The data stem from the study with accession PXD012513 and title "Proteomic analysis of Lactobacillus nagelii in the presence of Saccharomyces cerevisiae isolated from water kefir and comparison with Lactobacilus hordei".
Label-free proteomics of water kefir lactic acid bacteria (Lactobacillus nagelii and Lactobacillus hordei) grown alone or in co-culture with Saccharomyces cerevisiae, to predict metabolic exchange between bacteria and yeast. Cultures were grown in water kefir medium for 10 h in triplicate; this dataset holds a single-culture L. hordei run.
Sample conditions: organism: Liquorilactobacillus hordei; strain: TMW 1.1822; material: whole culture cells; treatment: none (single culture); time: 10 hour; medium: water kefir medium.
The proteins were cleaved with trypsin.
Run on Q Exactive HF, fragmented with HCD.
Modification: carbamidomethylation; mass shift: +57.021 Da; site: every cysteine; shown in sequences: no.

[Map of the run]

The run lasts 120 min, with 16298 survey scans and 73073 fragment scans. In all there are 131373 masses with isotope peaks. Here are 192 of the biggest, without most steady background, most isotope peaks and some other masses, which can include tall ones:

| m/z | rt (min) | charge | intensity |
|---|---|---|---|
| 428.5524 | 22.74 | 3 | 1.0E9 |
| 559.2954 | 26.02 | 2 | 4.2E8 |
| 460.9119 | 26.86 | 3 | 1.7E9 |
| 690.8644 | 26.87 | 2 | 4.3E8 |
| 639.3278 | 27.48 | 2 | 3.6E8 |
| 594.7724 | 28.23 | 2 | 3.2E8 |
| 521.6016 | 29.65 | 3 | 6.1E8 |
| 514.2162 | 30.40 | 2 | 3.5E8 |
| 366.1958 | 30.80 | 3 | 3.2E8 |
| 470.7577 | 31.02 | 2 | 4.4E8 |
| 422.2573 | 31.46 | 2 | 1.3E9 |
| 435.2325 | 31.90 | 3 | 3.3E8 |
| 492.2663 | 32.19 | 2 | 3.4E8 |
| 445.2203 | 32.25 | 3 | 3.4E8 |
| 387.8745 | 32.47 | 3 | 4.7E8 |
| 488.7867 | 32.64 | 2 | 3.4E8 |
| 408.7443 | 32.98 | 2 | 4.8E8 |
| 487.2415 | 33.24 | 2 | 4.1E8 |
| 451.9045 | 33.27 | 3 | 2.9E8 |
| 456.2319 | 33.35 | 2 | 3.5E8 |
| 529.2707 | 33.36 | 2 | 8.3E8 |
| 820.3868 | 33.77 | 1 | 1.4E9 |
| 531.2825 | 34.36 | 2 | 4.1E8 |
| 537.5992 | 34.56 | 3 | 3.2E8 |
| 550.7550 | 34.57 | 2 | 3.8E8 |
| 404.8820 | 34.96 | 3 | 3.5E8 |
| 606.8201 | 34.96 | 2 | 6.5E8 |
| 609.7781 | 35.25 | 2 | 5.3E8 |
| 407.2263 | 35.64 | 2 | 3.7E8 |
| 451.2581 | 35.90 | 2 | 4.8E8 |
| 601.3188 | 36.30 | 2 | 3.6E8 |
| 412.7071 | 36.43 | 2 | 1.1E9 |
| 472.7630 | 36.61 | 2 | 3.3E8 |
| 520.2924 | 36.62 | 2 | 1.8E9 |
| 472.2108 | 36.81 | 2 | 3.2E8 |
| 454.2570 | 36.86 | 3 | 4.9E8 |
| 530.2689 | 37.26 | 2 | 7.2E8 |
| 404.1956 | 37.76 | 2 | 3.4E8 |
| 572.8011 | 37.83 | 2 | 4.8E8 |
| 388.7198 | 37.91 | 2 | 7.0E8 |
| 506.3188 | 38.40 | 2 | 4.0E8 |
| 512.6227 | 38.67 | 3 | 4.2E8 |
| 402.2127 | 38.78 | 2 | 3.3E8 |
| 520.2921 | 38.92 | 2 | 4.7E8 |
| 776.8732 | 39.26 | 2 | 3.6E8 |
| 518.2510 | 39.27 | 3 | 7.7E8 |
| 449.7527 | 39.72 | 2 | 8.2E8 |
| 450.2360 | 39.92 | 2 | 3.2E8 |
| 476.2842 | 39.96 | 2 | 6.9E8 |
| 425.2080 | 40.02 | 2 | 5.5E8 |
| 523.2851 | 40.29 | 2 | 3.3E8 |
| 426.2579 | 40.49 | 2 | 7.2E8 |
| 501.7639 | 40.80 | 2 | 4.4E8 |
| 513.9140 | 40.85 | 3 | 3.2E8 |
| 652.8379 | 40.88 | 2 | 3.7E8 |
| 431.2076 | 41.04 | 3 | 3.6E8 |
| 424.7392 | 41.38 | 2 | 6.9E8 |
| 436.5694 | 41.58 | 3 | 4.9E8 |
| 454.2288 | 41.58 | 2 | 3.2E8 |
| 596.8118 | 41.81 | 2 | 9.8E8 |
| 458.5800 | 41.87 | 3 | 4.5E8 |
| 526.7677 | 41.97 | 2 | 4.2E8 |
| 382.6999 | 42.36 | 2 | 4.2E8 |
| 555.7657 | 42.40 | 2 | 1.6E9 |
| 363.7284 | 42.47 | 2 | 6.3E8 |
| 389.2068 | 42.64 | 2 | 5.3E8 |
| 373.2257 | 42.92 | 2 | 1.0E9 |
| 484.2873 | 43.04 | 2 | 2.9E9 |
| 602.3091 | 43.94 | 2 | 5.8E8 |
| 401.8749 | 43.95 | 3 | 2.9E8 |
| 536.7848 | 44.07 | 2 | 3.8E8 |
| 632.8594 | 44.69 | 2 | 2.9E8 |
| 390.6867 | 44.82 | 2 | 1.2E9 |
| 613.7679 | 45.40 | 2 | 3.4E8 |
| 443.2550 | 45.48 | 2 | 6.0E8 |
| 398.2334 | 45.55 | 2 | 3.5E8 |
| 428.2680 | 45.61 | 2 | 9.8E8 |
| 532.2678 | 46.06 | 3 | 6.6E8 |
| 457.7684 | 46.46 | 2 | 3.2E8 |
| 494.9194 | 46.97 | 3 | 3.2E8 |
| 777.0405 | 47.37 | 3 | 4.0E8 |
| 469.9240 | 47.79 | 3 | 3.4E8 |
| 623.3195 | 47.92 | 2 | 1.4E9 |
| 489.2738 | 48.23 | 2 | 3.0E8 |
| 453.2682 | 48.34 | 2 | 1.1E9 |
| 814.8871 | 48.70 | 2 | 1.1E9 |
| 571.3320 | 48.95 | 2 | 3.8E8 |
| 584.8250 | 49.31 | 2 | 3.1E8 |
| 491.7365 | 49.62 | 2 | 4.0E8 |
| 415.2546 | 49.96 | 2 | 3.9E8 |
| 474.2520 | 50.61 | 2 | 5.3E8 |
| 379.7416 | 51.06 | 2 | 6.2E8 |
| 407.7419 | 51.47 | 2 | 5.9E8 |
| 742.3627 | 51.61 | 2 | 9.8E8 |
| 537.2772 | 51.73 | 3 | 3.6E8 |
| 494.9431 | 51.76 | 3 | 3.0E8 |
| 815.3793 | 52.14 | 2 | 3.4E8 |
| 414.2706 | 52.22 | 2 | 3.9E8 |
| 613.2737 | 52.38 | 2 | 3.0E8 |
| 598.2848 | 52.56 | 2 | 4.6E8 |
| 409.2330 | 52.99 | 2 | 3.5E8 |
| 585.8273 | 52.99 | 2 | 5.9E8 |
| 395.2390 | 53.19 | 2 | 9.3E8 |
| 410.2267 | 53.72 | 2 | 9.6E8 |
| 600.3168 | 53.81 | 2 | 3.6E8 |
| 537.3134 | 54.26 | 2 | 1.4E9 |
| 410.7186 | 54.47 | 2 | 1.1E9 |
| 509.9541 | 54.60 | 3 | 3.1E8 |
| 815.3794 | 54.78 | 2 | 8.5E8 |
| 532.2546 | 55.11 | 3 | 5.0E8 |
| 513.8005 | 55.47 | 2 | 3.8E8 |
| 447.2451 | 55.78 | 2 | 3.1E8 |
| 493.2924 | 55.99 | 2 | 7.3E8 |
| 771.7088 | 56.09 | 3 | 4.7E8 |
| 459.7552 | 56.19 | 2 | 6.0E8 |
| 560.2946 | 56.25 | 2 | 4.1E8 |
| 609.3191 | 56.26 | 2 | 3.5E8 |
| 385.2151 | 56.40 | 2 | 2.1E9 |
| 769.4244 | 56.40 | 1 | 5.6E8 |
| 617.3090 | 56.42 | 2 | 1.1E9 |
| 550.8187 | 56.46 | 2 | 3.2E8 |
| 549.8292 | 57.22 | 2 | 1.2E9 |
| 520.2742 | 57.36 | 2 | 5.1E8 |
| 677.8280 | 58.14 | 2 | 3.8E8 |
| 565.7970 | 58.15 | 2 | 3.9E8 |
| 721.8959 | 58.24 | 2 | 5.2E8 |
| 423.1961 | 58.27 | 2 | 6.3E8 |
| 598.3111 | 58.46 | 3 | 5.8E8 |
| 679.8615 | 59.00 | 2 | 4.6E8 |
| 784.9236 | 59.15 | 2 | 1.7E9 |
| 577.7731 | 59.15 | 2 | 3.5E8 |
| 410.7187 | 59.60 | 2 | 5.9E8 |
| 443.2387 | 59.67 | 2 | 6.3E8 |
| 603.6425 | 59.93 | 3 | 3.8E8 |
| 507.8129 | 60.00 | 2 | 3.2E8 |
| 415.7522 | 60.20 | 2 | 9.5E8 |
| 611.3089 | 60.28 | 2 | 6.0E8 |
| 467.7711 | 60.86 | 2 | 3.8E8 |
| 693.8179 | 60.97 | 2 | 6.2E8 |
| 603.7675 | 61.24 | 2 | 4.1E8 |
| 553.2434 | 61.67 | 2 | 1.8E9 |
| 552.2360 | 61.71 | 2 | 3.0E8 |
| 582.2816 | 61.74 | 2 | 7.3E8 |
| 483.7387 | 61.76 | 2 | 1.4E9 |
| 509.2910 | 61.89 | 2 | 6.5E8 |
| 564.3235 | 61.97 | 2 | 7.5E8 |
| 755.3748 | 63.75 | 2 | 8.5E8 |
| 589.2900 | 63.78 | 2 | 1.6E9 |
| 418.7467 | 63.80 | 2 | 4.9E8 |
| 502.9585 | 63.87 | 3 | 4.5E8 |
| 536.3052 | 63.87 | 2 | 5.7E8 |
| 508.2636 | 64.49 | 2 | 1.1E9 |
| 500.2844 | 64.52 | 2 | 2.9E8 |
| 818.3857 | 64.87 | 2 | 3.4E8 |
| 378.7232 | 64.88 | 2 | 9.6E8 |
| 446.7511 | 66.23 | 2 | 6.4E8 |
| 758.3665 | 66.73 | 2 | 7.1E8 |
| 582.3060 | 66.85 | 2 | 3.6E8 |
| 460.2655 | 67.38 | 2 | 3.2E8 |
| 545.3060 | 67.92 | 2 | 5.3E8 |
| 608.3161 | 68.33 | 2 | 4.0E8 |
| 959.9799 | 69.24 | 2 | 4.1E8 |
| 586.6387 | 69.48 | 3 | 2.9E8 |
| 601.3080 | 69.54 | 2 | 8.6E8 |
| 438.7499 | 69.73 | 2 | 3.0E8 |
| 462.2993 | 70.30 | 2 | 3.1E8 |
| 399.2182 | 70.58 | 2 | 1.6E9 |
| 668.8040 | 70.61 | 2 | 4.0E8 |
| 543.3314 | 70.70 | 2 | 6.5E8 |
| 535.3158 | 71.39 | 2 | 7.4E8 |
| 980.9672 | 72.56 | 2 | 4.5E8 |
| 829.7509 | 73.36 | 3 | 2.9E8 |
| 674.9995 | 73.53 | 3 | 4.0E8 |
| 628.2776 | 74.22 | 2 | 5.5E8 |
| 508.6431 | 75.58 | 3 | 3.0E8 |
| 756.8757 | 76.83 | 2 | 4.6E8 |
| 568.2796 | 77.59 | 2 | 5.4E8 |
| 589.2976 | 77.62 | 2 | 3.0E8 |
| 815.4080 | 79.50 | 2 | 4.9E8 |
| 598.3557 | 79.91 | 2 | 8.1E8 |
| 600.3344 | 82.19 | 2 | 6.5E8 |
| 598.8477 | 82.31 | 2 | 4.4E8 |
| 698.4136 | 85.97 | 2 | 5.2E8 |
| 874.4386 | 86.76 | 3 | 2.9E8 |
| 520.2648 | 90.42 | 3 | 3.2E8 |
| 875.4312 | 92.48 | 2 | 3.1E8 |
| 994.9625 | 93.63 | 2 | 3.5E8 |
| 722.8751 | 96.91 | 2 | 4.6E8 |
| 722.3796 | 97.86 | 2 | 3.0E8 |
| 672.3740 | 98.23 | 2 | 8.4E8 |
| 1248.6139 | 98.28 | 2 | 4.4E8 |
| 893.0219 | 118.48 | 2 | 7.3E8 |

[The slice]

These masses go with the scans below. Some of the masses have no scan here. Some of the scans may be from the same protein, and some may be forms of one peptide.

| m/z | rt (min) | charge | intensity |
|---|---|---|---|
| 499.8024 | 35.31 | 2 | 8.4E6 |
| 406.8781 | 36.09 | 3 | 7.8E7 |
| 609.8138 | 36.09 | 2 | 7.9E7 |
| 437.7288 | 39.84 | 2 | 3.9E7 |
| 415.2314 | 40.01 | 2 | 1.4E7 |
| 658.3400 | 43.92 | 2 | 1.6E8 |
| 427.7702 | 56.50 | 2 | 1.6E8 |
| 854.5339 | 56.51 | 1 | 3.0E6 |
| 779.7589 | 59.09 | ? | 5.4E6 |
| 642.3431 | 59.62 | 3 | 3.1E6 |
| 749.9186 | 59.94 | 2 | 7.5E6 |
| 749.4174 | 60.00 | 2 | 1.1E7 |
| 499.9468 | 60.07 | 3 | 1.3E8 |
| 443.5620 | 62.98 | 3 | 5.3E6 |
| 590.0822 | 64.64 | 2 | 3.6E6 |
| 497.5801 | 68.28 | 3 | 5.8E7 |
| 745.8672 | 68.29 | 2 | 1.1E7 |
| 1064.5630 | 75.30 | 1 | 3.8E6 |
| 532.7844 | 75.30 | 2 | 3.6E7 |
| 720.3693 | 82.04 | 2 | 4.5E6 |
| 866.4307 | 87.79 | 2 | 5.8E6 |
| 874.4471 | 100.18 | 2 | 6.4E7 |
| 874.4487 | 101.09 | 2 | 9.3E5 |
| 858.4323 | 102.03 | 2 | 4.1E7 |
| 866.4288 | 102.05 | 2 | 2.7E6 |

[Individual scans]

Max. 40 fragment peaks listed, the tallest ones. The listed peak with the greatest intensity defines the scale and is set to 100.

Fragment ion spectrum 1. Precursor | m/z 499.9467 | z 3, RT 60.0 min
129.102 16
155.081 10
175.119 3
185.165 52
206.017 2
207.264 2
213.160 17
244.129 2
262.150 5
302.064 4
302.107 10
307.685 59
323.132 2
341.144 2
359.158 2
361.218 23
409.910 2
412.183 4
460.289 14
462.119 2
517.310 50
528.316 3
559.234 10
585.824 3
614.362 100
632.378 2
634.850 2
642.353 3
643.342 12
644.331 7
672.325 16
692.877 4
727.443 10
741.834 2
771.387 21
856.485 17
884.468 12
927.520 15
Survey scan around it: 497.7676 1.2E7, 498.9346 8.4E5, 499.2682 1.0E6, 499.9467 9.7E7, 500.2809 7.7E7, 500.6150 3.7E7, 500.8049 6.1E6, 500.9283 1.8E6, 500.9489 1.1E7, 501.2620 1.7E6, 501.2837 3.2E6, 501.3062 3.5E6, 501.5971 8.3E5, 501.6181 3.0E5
Assigned peaks: 175.119 is y1 +R; 262.150 is y2 +S; 361.218 is y3 +V; 460.289 is y4 +V; 517.310 is y5 +G; 614.362 is y6 +P; 307.685 is y6^2+; 727.443 is y7 +L; 856.485 is y8 +E; 927.520 is y9 +A; 528.316 is y10^2+ +K; 585.824 is y11^2+ +D; 643.342 is y12^2+ +D; 692.877 is y13^2+ +V; 213.160 is b2 +LV; 642.353 is b6; 771.387 is b7 +E; 884.468 is b8 +L; 185.165 is a2; 155.081 is internal-PG; 244.129 is internal-DK; 359.158 is internal-DDK
Hits:
#1 LVDDKAELPGVVSR [secure]

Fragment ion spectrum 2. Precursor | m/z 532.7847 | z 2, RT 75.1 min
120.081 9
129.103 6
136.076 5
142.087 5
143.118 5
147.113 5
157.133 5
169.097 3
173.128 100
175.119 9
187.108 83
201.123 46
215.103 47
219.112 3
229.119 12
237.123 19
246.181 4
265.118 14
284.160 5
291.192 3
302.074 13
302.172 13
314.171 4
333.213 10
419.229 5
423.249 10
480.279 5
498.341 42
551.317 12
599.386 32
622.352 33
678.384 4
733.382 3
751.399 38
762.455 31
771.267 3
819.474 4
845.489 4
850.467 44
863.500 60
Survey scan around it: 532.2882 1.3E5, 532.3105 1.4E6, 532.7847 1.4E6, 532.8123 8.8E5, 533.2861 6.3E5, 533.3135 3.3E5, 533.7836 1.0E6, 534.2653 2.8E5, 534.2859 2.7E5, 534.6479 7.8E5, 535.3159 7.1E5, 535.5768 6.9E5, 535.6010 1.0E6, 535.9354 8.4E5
Assigned peaks: 147.113 is y1 +K; 246.181 is y2 +V; 333.213 is y3 +S; 480.279 is y4 +F; 551.317 is y5 +A; 622.352 is y6 +A; 751.399 is y7 +E; 850.467 is y8 +V; 215.103 is b2 +DV; 314.171 is b3 +V; 129.103 is y1-H2O; 733.382 is y7-H2O; 187.108 is a2; 120.081 is imm. F
Hits:
#1 DVVEAAFSVK [secure]

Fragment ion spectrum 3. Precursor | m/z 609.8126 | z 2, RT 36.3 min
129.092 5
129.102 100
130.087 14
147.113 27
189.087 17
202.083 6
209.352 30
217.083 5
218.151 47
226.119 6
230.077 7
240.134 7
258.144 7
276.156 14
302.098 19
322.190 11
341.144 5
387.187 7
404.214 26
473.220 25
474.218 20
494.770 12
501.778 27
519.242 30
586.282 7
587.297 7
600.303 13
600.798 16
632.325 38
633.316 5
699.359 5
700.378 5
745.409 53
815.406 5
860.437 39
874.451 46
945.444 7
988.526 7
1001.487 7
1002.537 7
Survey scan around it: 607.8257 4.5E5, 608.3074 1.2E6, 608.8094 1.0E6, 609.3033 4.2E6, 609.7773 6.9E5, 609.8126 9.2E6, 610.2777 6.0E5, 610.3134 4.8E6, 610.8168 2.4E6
Assigned peaks: 147.113 is y1 +K; 218.151 is y2 +A; 404.214 is y4 +AD; 519.242 is y5 +D; 632.325 is y6 +I; 745.409 is y7 +L; 874.451 is y8 +E; 1002.537 is y9 +K; 501.778 is y9^2+; 217.083 is b2 +SE; 474.218 is b4 +KE; 587.297 is b5 +L; 700.378 is b6 +I; 815.406 is b7 +D; 1001.487 is b9 +AD; 129.102 is y1-H2O; 130.087 is y1-NH3; 387.187 is y4-NH3; 189.087 is a2; 600.798 is p-H2O^2+; 240.134 is internal-EK-H2O; 258.144 is internal-EK; 302.098 is internal-DAD
Hits:
#1 SEKELIDADAK [secure]

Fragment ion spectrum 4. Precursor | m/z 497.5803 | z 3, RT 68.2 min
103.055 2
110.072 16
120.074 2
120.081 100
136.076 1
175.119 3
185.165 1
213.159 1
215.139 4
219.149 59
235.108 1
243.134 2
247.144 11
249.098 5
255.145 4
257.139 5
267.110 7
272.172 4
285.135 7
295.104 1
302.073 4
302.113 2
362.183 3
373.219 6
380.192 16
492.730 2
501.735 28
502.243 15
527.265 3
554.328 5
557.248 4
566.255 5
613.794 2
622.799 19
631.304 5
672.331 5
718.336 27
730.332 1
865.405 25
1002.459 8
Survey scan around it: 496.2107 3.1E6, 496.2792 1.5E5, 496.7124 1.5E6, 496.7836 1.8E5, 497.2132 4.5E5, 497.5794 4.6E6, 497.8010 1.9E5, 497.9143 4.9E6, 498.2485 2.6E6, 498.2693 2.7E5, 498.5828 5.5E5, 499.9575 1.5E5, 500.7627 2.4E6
Assigned peaks: 175.119 is y1 +R; 272.172 is y2 +P; 373.219 is y3 +T; 631.304 is y5 +EE; 718.336 is y6 +S; 865.405 is y7 +F; 1002.459 is y8 +H; 501.735 is y8^2+; 566.255 is y9^2+ +E; 622.799 is y10^2+ +L; 672.331 is y11^2+ +V; 247.144 is b2 +FV; 255.145 is y2-NH3; 492.730 is y8-H2O^2+; 557.248 is y9-H2O^2+; 613.794 is y10-H2O^2+; 219.149 is a2; 185.165 is internal-VL-CO; 213.159 is internal-VL; 215.139 is internal-LE-CO; 235.108 is internal-FS; 243.134 is internal-LE; 249.098 is internal-EH-H2O; 257.139 is internal-HF-CO; 267.110 is internal-EH; 285.135 is internal-HF; 362.183 is internal-LEH-H2O; 380.192 is internal-LEH; 527.265 is internal-LEHF; 110.072 is imm. H; 120.081 is imm. F
Hits:
#1 FVLEHFSEETPR [secure]

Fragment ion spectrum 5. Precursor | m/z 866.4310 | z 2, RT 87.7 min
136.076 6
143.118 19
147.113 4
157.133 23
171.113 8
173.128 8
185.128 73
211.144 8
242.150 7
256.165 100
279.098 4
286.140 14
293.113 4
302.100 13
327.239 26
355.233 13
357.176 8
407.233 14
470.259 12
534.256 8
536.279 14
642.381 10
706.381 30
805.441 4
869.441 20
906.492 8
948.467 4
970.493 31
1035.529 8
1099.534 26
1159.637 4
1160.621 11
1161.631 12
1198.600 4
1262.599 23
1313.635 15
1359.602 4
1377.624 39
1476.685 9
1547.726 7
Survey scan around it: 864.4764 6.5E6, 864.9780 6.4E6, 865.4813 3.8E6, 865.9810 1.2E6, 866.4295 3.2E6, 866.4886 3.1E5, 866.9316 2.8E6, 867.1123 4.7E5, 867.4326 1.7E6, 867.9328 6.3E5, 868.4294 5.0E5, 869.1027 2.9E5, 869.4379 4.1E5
Assigned peaks: 147.113 is y1 +K; 407.233 is y3 +M[+15.9949]L; 536.279 is y4 +E; 706.381 is y6 +GL; 869.441 is y7 +Y; 970.493 is y8 +T; 1099.534 is y9 +E; 1262.599 is y10 +Y; 1377.624 is y11 +D; 1476.685 is y12 +V; 1547.726 is y13 +A; 185.128 is b2 +IA; 256.165 is b3 +A; 355.233 is b4 +V; 470.259 is b5 +D; 642.381 is y6-CH4SO; 805.441 is y7-CH4SO; 906.492 is y8-CH4SO; 1035.529 is y9-CH4SO; 1198.600 is y10-CH4SO; 1359.602 is y11-H2O; 157.133 is a2; 327.239 is a4; 143.118 is internal-AV-CO; 171.113 is internal-AV; 242.150 is internal-AAV; 279.098 is internal-DY; 286.140 is internal-AVD; 293.113 is internal-YE; 357.176 is internal-AAVD; 136.076 is imm. Y
Hits:
#1 IAAVDYETYGLEM[+15.9949]LK [secure]

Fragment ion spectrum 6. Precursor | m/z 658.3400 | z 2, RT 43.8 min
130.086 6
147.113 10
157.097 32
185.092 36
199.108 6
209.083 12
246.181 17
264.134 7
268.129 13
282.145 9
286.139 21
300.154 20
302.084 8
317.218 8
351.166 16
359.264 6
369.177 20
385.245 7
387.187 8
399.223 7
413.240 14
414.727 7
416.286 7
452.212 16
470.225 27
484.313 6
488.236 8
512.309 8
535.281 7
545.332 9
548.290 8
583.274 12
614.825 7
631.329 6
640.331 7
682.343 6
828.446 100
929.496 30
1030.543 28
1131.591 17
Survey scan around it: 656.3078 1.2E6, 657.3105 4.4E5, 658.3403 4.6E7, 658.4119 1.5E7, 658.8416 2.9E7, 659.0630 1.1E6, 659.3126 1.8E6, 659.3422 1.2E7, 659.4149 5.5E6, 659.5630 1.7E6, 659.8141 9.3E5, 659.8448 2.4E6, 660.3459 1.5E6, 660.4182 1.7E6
Assigned peaks: 147.113 is y1 +K; 246.181 is y2 +V; 317.218 is y3 +A; 416.286 is y4 +V; 545.332 is y5 +E; 828.446 is y8 +PAD; 414.727 is y8^2+; 929.496 is y9 +T; 1030.543 is y10 +T; 1131.591 is y11 +T; 614.825 is y12^2+ +P; 185.092 is b2 +SP; 286.139 is b3 +T; 387.187 is b4 +T; 488.236 is b5 +T; 130.086 is y1-NH3; 268.129 is b3-H2O; 369.177 is b4-H2O; 470.225 is b5-H2O; 157.097 is a2; 199.108 is internal-PT; 282.145 is internal-PTT-H2O; 300.154 is internal-PTT; 399.223 is internal-EVAV; 583.274 is internal-PADEVA
Hits:
#1 SPTTTPADEVAVK [secure]

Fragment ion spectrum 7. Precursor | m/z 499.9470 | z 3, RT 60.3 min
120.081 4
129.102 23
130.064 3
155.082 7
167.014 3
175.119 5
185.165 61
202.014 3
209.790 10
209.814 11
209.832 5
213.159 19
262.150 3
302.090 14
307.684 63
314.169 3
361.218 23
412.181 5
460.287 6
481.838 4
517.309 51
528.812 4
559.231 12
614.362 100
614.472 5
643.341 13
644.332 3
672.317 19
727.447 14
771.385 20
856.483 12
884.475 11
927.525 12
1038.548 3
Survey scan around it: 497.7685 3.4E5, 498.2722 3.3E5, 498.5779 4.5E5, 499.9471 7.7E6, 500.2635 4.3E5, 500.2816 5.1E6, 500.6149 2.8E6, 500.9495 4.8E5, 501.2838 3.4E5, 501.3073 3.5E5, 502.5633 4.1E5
The same precursor as scan 1 and at about the same time. Shared peaks include that scan's y4, y5, y6, y6^2+, y7, y8, y9 and y12^2+.
Assigned peaks: 175.119 is y1 +R; 262.150 is y2 +S; 361.218 is y3 +V; 460.287 is y4 +V; 517.309 is y5 +G; 614.362 is y6 +P; 307.684 is y6^2+; 727.447 is y7 +L; 856.483 is y8 +E; 927.525 is y9 +A; 643.341 is y12^2+ +DDK; 213.159 is b2 +LV; 771.385 is b7; 884.475 is b8 +L; 1038.548 is b10 +PG; 185.165 is a2; 155.082 is internal-PG; 314.169 is internal-AEL
Hits:
#1 LVDDKAELPGVVSR [secure]

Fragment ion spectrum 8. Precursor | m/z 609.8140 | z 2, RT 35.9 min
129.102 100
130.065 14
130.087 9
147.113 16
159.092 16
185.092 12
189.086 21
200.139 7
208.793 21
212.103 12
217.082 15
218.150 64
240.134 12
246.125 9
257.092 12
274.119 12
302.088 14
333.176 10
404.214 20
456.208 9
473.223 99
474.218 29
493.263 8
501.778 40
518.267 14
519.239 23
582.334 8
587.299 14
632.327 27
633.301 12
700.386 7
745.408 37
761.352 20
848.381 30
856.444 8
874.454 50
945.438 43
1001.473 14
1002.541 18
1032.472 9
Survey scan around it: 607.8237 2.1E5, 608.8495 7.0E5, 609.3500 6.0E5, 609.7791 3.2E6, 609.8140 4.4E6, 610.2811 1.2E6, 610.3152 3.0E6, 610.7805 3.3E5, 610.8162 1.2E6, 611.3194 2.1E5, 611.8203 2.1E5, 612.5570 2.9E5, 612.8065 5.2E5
Same precursor as scan 3 and at about the same time. The peaks in common include scan 3's y2, y4, y5, y6, y7, y8, y9 and y9^2+.
Assigned peaks: 147.113 is y1 +K; 218.150 is y2 +A; 333.176 is y3 +D; 404.214 is y4 +A; 519.239 is y5 +D; 632.327 is y6 +I; 745.408 is y7 +L; 874.454 is y8 +E; 1002.541 is y9 +K; 501.778 is y9^2+; 217.082 is b2 +SE; 474.218 is b4 +KE; 587.299 is b5 +L; 700.386 is b6 +I; 1001.473 is b9 +DAD; 129.102 is y1-H2O; 130.087 is y1-NH3; 200.139 is y2-H2O; 856.444 is y8-H2O; 493.263 is y9-NH3^2+; 456.208 is b4-H2O; 189.086 is a2
Hits:
#1 SEKELIDADAK [secure]

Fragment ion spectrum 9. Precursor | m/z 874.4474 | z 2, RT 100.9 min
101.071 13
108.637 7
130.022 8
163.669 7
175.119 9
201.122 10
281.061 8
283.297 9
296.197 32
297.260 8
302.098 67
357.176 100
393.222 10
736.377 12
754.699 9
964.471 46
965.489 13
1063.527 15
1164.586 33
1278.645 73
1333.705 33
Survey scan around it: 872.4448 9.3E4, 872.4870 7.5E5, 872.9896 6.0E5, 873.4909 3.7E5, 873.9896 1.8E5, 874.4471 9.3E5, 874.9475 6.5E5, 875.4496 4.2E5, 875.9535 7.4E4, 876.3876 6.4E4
Assigned peaks: 175.119 is y1 +R; 393.222 is y3 +FA; 964.471 is y8; 1063.527 is y9 +V; 1164.586 is y10 +T; 1278.645 is y11 +N; 357.176 is b3 +IDQ; 201.122 is a2; 101.071 is imm. Q
Hits:
#1 IDQINTVDLDEVFAR [secure]

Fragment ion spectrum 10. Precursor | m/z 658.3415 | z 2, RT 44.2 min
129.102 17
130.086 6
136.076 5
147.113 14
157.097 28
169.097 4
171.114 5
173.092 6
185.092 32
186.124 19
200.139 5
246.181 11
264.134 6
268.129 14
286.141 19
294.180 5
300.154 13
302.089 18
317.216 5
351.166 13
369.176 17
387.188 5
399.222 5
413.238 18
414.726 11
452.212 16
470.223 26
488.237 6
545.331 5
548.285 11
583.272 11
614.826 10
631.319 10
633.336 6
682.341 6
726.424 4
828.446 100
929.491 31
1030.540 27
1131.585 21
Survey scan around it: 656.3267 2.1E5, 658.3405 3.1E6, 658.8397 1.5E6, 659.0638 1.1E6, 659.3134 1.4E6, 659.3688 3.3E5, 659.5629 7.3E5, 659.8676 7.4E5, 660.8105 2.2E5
Same precursor as scan 6 and at about the same time. The peaks in common include that scan's y3, y5, y8, y8^2+, y9, y10, y11 and y12^2+.
Assigned peaks: 147.113 is y1 +K; 246.181 is y2 +V; 317.216 is y3 +A; 545.331 is y5 +EV; 828.446 is y8 +PAD; 414.726 is y8^2+; 929.491 is y9 +T; 1030.540 is y10 +T; 1131.585 is y11 +T; 614.826 is y12^2+ +P; 185.092 is b2 +SP; 286.141 is b3 +T; 387.188 is b4 +T; 488.237 is b5 +T; 129.102 is y1-H2O; 130.086 is y1-NH3; 268.129 is b3-H2O; 369.176 is b4-H2O; 470.223 is b5-H2O; 157.097 is a2; 169.097 is internal-PA; 171.114 is internal-VA; 300.154 is internal-PTT; 399.222 is internal-EVAV; 583.272 is internal-PADEVA
Hits:
#1 SPTTTPADEVAVK [secure]

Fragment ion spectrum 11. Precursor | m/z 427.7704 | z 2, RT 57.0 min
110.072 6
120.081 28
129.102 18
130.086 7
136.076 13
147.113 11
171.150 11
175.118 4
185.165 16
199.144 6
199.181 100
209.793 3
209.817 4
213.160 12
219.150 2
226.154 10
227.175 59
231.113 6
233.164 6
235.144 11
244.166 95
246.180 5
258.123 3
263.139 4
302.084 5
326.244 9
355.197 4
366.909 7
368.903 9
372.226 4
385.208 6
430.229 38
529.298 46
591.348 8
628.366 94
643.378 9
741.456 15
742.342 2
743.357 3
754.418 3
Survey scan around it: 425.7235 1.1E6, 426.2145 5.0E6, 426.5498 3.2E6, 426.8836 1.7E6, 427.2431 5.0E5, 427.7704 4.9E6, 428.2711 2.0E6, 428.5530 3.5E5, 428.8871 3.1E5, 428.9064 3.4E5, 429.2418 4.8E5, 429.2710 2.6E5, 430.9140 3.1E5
Assigned peaks: 147.113 is y1 +K; 244.166 is y2 +P; 430.229 is y4 +GE; 529.298 is y5 +V; 628.366 is y6 +V; 741.456 is y7 +L; 227.175 is b2 +LL; 326.244 is b3 +V; 129.102 is y1-H2O; 130.086 is y1-NH3; 226.154 is y2-H2O; 355.197 is y3-H2O; 199.181 is a2; 171.150 is internal-VV-CO; 185.165 is internal-LV-CO; 199.144 is internal-VV; 213.160 is internal-LV; 385.208 is internal-VVGE
Hits:
#1 LLVVGEPK [secure]

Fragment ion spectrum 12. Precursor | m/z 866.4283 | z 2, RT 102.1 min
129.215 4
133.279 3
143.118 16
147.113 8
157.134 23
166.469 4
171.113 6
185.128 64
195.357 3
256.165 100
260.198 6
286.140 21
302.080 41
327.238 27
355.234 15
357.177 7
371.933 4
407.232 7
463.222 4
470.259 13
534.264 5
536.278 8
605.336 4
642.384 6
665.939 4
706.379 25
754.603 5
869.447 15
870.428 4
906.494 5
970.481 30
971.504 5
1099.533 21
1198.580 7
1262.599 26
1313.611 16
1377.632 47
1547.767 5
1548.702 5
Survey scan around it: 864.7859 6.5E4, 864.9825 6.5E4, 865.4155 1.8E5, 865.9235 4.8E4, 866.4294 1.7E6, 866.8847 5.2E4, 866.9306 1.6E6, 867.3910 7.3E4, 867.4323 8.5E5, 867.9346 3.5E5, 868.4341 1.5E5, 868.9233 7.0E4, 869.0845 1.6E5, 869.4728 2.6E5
Same precursor as scan 5, but 14 min later. Recurring here: that scan's y3, y4, y6, y7, y8, y9, y10 and y11.
Assigned peaks: 147.113 is y1 +K; 260.198 is y2 +L; 407.232 is y3 +M[+15.9949]; 536.278 is y4 +E; 706.379 is y6 +GL; 869.447 is y7 +Y; 970.481 is y8 +T; 1099.533 is y9 +E; 1262.599 is y10 +Y; 1377.632 is y11 +D; 185.128 is b2 +IA; 256.165 is b3 +A; 355.234 is b4 +V; 470.259 is b5 +D; 642.384 is y6-CH4SO; 906.494 is y8-CH4SO; 157.134 is a2; 327.238 is a4; 143.118 is internal-AV-CO; 171.113 is internal-AV; 286.140 is internal-AVD; 357.177 is internal-AAVD; 463.222 is internal-YGLE
Hits:
#1 IAAVDYETYGLEM[+15.9949]LK [secure]

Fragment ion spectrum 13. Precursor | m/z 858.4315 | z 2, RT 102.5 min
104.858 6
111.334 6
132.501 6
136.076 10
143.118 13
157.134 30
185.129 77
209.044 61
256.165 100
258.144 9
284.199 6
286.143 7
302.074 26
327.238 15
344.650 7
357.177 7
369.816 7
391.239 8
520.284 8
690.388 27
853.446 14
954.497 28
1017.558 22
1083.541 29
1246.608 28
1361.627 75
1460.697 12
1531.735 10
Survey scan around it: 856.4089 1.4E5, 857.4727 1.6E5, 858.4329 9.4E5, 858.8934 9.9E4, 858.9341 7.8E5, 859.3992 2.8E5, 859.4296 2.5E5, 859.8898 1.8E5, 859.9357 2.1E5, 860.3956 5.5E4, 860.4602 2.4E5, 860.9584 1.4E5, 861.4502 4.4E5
Compared with scan 12, the neutral mass is about 15.99 Da lighter. The peaks in common include scan 12's b2 and b3. Shifted by that mass: scan 12's y3 to 391.239, y4 to 520.284, y6 to 690.388, y7 to 853.446, y8 to 954.497.
Assigned peaks: 391.239 is y3 +MLK; 520.284 is y4 +E; 690.388 is y6 +GL; 853.446 is y7 +Y; 954.497 is y8 +T; 1083.541 is y9 +E; 1246.608 is y10 +Y; 1361.627 is y11 +D; 1460.697 is y12 +V; 1531.735 is y13 +A; 185.129 is b2 +IA; 256.165 is b3 +A; 157.134 is a2; 357.177 is internal-AAVD; 136.076 is imm. Y
Hits:
#1 IAAVDYETYGLEMLK [secure]

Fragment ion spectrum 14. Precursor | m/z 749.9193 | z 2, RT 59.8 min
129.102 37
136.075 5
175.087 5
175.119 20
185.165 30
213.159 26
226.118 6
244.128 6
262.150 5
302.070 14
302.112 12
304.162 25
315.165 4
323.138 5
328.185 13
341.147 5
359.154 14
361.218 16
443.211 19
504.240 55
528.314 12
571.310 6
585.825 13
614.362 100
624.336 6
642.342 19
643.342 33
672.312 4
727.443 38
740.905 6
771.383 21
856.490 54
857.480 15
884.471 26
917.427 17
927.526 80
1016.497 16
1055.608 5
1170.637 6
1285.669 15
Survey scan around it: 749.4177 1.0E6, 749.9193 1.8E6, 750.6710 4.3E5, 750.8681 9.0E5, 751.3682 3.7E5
Assigned peaks: 175.119 is y1 +R; 262.150 is y2 +S; 361.218 is y3 +V; 614.362 is y6 +PGV; 727.443 is y7 +L; 856.490 is y8 +E; 927.526 is y9 +A; 1055.608 is y10 +K; 528.314 is y10^2+; 1170.637 is y11 +D; 585.825 is y11^2+; 1285.669 is y12 +D; 643.342 is y12^2+; 213.159 is b2 +LV; 328.185 is b3 +D; 443.211 is b4 +D; 571.310 is b5 +K; 642.342 is b6 +A; 771.383 is b7 +E; 884.471 is b8 +L; 624.336 is b6-H2O; 185.165 is a2; 740.905 is p-NH3^2+; 244.128 is internal-DK; 315.165 is internal-DKA; 359.154 is internal-DDK
Hits:
#1 LVDDKAELPGVVSR selected as M+1 [secure]

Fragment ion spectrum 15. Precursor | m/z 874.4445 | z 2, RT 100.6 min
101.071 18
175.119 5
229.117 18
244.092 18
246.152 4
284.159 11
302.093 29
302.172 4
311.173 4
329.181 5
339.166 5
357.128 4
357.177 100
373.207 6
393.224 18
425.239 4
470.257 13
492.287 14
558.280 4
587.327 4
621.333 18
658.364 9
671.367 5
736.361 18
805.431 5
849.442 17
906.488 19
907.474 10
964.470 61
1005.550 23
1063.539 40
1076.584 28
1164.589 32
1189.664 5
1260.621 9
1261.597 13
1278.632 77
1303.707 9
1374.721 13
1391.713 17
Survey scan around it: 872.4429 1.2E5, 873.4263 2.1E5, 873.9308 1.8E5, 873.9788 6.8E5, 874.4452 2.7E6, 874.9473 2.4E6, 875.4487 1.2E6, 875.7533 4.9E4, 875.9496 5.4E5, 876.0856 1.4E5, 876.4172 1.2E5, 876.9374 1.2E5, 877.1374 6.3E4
Same precursor as scan 9 and at about the same time. The peaks in common include scan 9's b3, y1, y3, y8, y9, y10 and y11.
Assigned peaks: 175.119 is y1 +R; 246.152 is y2 +A; 393.224 is y3 +F; 492.287 is y4 +V; 621.333 is y5 +E; 736.361 is y6 +D; 849.442 is y7 +L; 964.470 is y8 +D; 1063.539 is y9 +V; 1164.589 is y10 +T; 1278.632 is y11 +N; 1391.713 is y12 +I; 229.117 is b2 +ID; 357.177 is b3 +Q; 470.257 is b4 +I; 1260.621 is y11-H2O; 1261.597 is y11-NH3; 339.166 is b3-H2O; 329.181 is a3; 244.092 is internal-DQ; 101.071 is imm. Q
Hits:
#1 IDQINTVDLDEVFAR [secure]

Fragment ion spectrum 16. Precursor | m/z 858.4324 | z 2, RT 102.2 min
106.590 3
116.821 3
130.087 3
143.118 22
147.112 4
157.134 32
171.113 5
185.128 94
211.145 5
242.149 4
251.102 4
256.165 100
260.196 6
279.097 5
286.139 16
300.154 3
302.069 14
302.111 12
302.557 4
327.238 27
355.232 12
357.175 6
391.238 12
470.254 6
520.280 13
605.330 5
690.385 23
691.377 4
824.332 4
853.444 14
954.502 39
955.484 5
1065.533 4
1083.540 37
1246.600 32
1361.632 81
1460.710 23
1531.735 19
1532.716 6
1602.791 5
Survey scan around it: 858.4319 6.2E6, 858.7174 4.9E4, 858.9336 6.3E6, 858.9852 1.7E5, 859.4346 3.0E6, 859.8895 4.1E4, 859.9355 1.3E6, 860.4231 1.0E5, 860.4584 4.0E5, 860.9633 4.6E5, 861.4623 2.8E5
The same precursor as scan 13 and at about the same time. Recurring here: scan 13's y6, y7, y8, y9, y10, y11, y12 and y13.
Assigned peaks: 147.112 is y1 +K; 260.196 is y2 +L; 391.238 is y3 +M; 520.280 is y4 +E; 690.385 is y6 +GL; 853.444 is y7 +Y; 954.502 is y8 +T; 1083.540 is y9 +E; 1246.600 is y10 +Y; 1361.632 is y11 +D; 1460.710 is y12 +V; 1531.735 is y13 +A; 1602.791 is y14 +A; 185.128 is b2 +IA; 256.165 is b3 +A; 355.232 is b4 +V; 470.254 is b5 +D; 130.087 is y1-NH3; 1065.533 is y9-H2O; 157.134 is a2; 327.238 is a4; 143.118 is internal-AV-CO; 171.113 is internal-AV; 242.149 is internal-AAV; 251.102 is internal-DY-CO; 279.097 is internal-DY; 286.139 is internal-AVD; 300.154 is internal-GLE; 357.175 is internal-AAVD
Hits:
#1 IAAVDYETYGLEMLK [secure]

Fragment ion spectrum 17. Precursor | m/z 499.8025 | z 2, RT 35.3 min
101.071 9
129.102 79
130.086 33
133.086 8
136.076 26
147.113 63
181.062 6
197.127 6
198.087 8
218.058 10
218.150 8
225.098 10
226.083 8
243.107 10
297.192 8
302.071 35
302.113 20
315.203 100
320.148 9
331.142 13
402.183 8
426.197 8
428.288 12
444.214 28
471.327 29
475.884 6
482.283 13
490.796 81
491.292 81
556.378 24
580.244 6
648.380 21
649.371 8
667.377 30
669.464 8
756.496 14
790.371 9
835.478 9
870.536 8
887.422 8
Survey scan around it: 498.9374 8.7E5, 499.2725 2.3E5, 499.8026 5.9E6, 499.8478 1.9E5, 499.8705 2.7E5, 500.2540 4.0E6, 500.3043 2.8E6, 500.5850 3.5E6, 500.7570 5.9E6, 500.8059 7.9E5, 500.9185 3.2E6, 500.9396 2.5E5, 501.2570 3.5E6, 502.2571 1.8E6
Assigned peaks: 147.113 is y1 +K; 218.150 is y2 +A; 315.203 is y3 +P; 428.288 is y4 +I; 556.378 is y5 +K; 669.464 is y6 +I; 756.496 is y7 +S; 870.536 is y8 +N; 243.107 is b2 +QN; 129.102 is y1-H2O; 130.086 is y1-NH3; 297.192 is y3-H2O; 225.098 is b2-H2O; 226.083 is b2-NH3; 426.197 is b4-NH3; 667.377 is b6-NH3; 835.478 is b8-NH3; 101.071 is a1; 490.796 is p-H2O^2+; 491.292 is p-NH3^2+
Hits:
#1 QNSIKIPAK [secure]

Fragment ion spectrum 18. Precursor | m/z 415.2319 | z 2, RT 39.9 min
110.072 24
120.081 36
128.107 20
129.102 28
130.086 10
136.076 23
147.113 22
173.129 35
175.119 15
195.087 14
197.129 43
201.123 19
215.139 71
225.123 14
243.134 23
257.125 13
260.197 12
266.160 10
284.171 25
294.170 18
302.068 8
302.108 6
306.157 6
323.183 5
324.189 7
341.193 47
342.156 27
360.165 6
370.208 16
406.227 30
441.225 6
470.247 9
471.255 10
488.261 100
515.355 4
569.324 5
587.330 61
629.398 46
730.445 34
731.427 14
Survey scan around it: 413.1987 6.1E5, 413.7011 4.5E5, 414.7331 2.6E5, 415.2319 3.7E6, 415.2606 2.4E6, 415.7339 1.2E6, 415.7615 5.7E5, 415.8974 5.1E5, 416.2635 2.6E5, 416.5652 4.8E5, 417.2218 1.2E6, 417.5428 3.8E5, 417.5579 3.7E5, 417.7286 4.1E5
Assigned peaks: 147.113 is y1 +K; 284.171 is y2 +H; 341.193 is y3 +G; 488.261 is y4 +F; 587.330 is y5 +V; 294.170 is y5^2+; 243.134 is b2 +EL; 129.102 is y1-H2O; 130.086 is y1-NH3; 266.160 is y2-H2O; 323.183 is y3-H2O; 470.247 is y4-H2O; 225.123 is b2-H2O; 324.189 is b3-H2O; 471.255 is b4-H2O; 215.139 is a2; 406.227 is p-H2O^2+; 195.087 is internal-GH; 342.156 is internal-FGH; 441.225 is internal-VFGH; 110.072 is imm. H; 120.081 is imm. F
Hits:
#1 ELVFGHK [secure]

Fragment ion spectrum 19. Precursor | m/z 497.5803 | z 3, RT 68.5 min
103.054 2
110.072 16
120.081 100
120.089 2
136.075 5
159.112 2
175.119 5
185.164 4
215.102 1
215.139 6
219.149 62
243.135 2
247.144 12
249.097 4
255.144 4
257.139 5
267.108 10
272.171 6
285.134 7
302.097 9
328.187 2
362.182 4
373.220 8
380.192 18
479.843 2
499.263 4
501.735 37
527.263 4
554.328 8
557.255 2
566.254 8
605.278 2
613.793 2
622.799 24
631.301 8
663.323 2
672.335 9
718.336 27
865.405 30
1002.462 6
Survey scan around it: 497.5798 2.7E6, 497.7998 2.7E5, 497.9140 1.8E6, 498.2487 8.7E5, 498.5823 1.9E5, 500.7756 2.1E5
Same precursor as scan 4 and at about the same time. Shared peaks include that scan's y5, y6, y7, y8, y8^2+, y9^2+, y10^2+ and y11^2+.
Assigned peaks: 175.119 is y1 +R; 272.171 is y2 +P; 373.220 is y3 +T; 631.301 is y5 +EE; 718.336 is y6 +S; 865.405 is y7 +F; 1002.462 is y8 +H; 501.735 is y8^2+; 566.254 is y9^2+ +E; 622.799 is y10^2+ +L; 672.335 is y11^2+ +V; 247.144 is b2 +FV; 255.144 is y2-NH3; 557.255 is y9-H2O^2+; 613.793 is y10-H2O^2+; 663.323 is y11-H2O^2+; 219.149 is a2; 215.139 is internal-LE-CO; 243.135 is internal-LE; 249.097 is internal-EH-H2O; 257.139 is internal-HF-CO; 267.108 is internal-EH; 285.134 is internal-HF; 362.182 is internal-LEH-H2O; 380.192 is internal-LEH; 527.263 is internal-LEHF; 110.072 is imm. H; 120.081 is imm. F
Hits:
#1 FVLEHFSEETPR [secure]

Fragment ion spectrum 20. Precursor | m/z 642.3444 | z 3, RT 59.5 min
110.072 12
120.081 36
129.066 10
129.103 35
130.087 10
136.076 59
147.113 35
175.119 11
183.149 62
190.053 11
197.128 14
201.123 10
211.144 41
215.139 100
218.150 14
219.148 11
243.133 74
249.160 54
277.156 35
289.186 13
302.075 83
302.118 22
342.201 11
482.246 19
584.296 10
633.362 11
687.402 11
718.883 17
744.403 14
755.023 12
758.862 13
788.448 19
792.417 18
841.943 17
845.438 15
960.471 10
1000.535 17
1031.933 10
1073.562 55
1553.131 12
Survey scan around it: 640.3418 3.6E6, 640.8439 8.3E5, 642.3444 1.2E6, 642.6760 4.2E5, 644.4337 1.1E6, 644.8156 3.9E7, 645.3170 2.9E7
Against scan 18, this peptide measures about 1095.56 Da heavier. Shared peaks include that scan's b2 and y1. Moved by the same mass, divided by the ion's charge: that scan's y5^2+ to 841.943 (y16^2+ here).
Assigned peaks: 147.113 is y1 +K; 218.150 is y2 +A; 289.186 is y3 +A; 687.402 is y7; 788.448 is y8 +T; 1000.535 is y10 +PD; 718.883 is y14^2+; 792.417 is y15^2+ +F; 841.943 is y16^2+ +V; 243.133 is b2 +EL; 342.201 is b3 +V; 129.103 is y1-H2O; 130.087 is y1-NH3; 201.123 is y2-NH3; 845.438 is b16-H2O^2+; 215.139 is a2; 110.072 is imm. H; 120.081 is imm. F
Hits:
#1 ELVFGHKNPDTDAIVAAK [secure]

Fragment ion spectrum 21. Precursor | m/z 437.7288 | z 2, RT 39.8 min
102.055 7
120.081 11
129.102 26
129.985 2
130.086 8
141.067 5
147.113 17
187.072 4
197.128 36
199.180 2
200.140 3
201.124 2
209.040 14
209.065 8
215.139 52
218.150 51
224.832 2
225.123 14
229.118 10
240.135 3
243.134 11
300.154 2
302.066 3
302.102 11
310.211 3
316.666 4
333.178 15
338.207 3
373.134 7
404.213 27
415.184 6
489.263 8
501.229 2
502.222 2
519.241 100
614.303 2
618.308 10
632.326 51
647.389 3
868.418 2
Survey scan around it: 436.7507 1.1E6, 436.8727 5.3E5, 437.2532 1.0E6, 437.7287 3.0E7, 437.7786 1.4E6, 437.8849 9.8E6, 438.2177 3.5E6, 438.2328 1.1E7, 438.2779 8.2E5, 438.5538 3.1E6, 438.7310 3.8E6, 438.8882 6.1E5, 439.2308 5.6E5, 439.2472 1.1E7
Compared with scan 3, this peptide measures about 344.17 Da lighter. Shared peaks include that scan's y1, y2, y4, y5 and y6. Moved by the same mass: that scan's b5 to 243.134 (b2 here).
Assigned peaks: 147.113 is y1 +K; 218.150 is y2 +A; 333.178 is y3 +D; 404.213 is y4 +A; 519.241 is y5 +D; 632.326 is y6 +I; 316.666 is y6^2+; 243.134 is b2 +EL; 129.102 is y1-H2O; 130.086 is y1-NH3; 200.140 is y2-H2O; 201.124 is y2-NH3; 501.229 is y5-H2O; 225.123 is b2-H2O; 338.207 is b3-H2O; 102.055 is a1; 215.139 is a2; 187.072 is internal-DA; 229.118 is internal-ID; 300.154 is internal-IDA; 373.134 is internal-DADA; 415.184 is internal-IDAD
Hits:
#1 ELIDADAK [secure]

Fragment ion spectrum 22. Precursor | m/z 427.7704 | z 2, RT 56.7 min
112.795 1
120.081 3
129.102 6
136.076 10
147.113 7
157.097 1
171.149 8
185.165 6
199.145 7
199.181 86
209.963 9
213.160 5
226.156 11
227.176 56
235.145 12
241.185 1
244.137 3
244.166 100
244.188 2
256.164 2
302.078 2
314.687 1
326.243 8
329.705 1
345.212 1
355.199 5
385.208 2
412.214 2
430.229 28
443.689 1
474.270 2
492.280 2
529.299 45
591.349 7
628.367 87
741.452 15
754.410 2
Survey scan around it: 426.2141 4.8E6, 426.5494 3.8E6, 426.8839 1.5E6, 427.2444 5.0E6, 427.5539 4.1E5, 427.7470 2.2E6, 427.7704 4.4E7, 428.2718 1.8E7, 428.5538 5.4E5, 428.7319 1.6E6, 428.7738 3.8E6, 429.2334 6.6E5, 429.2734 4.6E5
Same precursor as scan 11 and at about the same time. Shared peaks include that scan's b2, b3, y1, y2, y4, y5, y6 and y7.
Assigned peaks: 147.113 is y1 +K; 244.166 is y2 +P; 430.229 is y4 +GE; 529.299 is y5 +V; 628.367 is y6 +V; 314.687 is y6^2+; 741.452 is y7 +L; 227.176 is b2 +LL; 326.243 is b3 +V; 129.102 is y1-H2O; 226.156 is y2-H2O; 355.199 is y3-H2O; 199.181 is a2; 157.097 is internal-VG; 171.149 is internal-VV-CO; 185.165 is internal-LV-CO; 199.145 is internal-VV; 213.160 is internal-LV; 256.164 is internal-VVG; 385.208 is internal-VVGE
Hits:
#1 LLVVGEPK [secure]
Another precursor seems to contribute: VYVFTPK/2 at m/z 427.24, with 345.212 is y3; 492.280 is y4; 591.349 is y5; 754.410 is y6

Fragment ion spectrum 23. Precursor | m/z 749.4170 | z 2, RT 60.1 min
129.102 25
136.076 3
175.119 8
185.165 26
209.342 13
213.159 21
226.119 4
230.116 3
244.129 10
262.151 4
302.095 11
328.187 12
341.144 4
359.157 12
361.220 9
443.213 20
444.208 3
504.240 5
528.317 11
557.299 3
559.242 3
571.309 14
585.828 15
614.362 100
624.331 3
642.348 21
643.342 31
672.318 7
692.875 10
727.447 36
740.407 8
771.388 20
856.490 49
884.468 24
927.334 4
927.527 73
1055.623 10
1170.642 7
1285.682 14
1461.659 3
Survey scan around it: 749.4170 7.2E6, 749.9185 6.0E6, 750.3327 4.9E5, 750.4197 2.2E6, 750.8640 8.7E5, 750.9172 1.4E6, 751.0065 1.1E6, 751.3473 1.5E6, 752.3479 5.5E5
Same neutral mass as scan 7, at another charge and at about the same time. The peaks in common include that scan's y1, y2, y3, y6, y7, y8, y9 and y12^2+.
Assigned peaks: 175.119 is y1 +R; 262.151 is y2 +S; 361.220 is y3 +V; 614.362 is y6 +PGV; 727.447 is y7 +L; 856.490 is y8 +E; 927.527 is y9 +A; 1055.623 is y10 +K; 528.317 is y10^2+; 1170.642 is y11 +D; 585.828 is y11^2+; 1285.682 is y12 +D; 643.342 is y12^2+; 692.875 is y13^2+ +V; 213.159 is b2 +LV; 328.187 is b3 +D; 443.213 is b4 +D; 571.309 is b5 +K; 642.348 is b6 +A; 771.388 is b7 +E; 884.468 is b8 +L; 624.331 is b6-H2O; 185.165 is a2; 740.407 is p-H2O^2+; 244.129 is internal-DK; 359.157 is internal-DDK; 444.208 is internal-DKAE
Hits:
#1 LVDDKAELPGVVSR [secure]

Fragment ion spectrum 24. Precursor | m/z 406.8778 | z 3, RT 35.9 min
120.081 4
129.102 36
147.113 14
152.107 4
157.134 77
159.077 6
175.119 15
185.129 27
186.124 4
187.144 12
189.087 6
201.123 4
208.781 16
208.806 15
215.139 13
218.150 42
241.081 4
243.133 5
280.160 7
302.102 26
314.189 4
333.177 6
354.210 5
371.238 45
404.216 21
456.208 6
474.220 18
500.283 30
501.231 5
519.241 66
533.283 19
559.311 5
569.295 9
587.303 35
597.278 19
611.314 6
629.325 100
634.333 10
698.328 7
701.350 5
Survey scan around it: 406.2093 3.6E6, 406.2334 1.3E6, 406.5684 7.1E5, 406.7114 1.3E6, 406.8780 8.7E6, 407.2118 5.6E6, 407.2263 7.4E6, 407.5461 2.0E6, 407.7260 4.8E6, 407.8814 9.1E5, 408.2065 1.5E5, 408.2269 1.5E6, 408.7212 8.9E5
The same neutral mass as scan 3, in a different charge state and at about the same time. The peaks in common include that scan's b4, b5, y1, y2, y4 and y5.
Assigned peaks: 147.113 is y1 +K; 218.150 is y2 +A; 333.177 is y3 +D; 404.216 is y4 +A; 519.241 is y5 +D; 474.220 is b4; 587.303 is b5 +L; 129.102 is y1-H2O; 201.123 is y2-NH3; 501.231 is y5-H2O; 456.208 is b4-H2O; 569.295 is b5-H2O; 189.087 is a2; 559.311 is a5
Hits:
#1 SEKELIDADAK [secure]

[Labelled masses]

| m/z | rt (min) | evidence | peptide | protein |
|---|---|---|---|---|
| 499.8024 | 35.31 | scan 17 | QNSIKIPAK | ppaC |
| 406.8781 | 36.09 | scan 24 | SEKELIDADAK | ppaC |
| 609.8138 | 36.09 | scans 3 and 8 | SEKELIDADAK | ppaC |
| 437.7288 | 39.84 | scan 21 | ELIDADAK | ppaC |
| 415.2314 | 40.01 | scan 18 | ELVFGHK | ppaC |
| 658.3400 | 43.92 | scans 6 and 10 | SPTTTPADEVAVK | ppaC |
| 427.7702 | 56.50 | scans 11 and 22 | LLVVGEPK | ppaC |
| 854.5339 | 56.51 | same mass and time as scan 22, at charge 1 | LLVVGEPK | ppaC |
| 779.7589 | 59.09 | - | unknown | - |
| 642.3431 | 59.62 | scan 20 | ELVFGHKNPDTDAIVAAK | ppaC |
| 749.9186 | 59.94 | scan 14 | LVDDKAELPGVVSR selected as M+1 | ppaC |
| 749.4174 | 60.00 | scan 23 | LVDDKAELPGVVSR | ppaC |
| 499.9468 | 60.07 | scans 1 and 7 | LVDDKAELPGVVSR | ppaC |
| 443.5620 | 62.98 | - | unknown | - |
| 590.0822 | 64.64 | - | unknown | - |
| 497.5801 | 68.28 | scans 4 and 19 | FVLEHFSEETPR | ppaC |
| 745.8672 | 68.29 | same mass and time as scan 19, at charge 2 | FVLEHFSEETPR | ppaC |
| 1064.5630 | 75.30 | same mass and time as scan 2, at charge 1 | DVVEAAFSVK | ppaC |
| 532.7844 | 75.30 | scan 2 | DVVEAAFSVK | ppaC |
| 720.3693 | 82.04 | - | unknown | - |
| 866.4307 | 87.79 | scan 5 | IAAVDYETYGLEM[+15.9949]LK | ppaC |
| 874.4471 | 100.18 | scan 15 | IDQINTVDLDEVFAR | ppaC |
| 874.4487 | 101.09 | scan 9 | IDQINTVDLDEVFAR | ppaC |
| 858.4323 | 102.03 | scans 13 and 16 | IAAVDYETYGLEMLK | ppaC |
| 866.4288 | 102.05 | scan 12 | IAAVDYETYGLEM[+15.9949]LK | ppaC |

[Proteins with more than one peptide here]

- Scans 1, 2, 3, 4, 5, 6, 7, 8, 9, 10, 11, 12, 13, 14, 15, 16, 17, 18, 19, 20, 21, 22, 23 and 24: 12 peptides of Probable manganese-dependent inorganic pyrophosphatase (ppaC, A0A3Q8CYC6, Liquorilactobacillus hordei). These scans cover residues 3-20, 47-58, 128-136, 154-166, 171-185, 194-204, 215-229 and 263-294 of its 306 residues.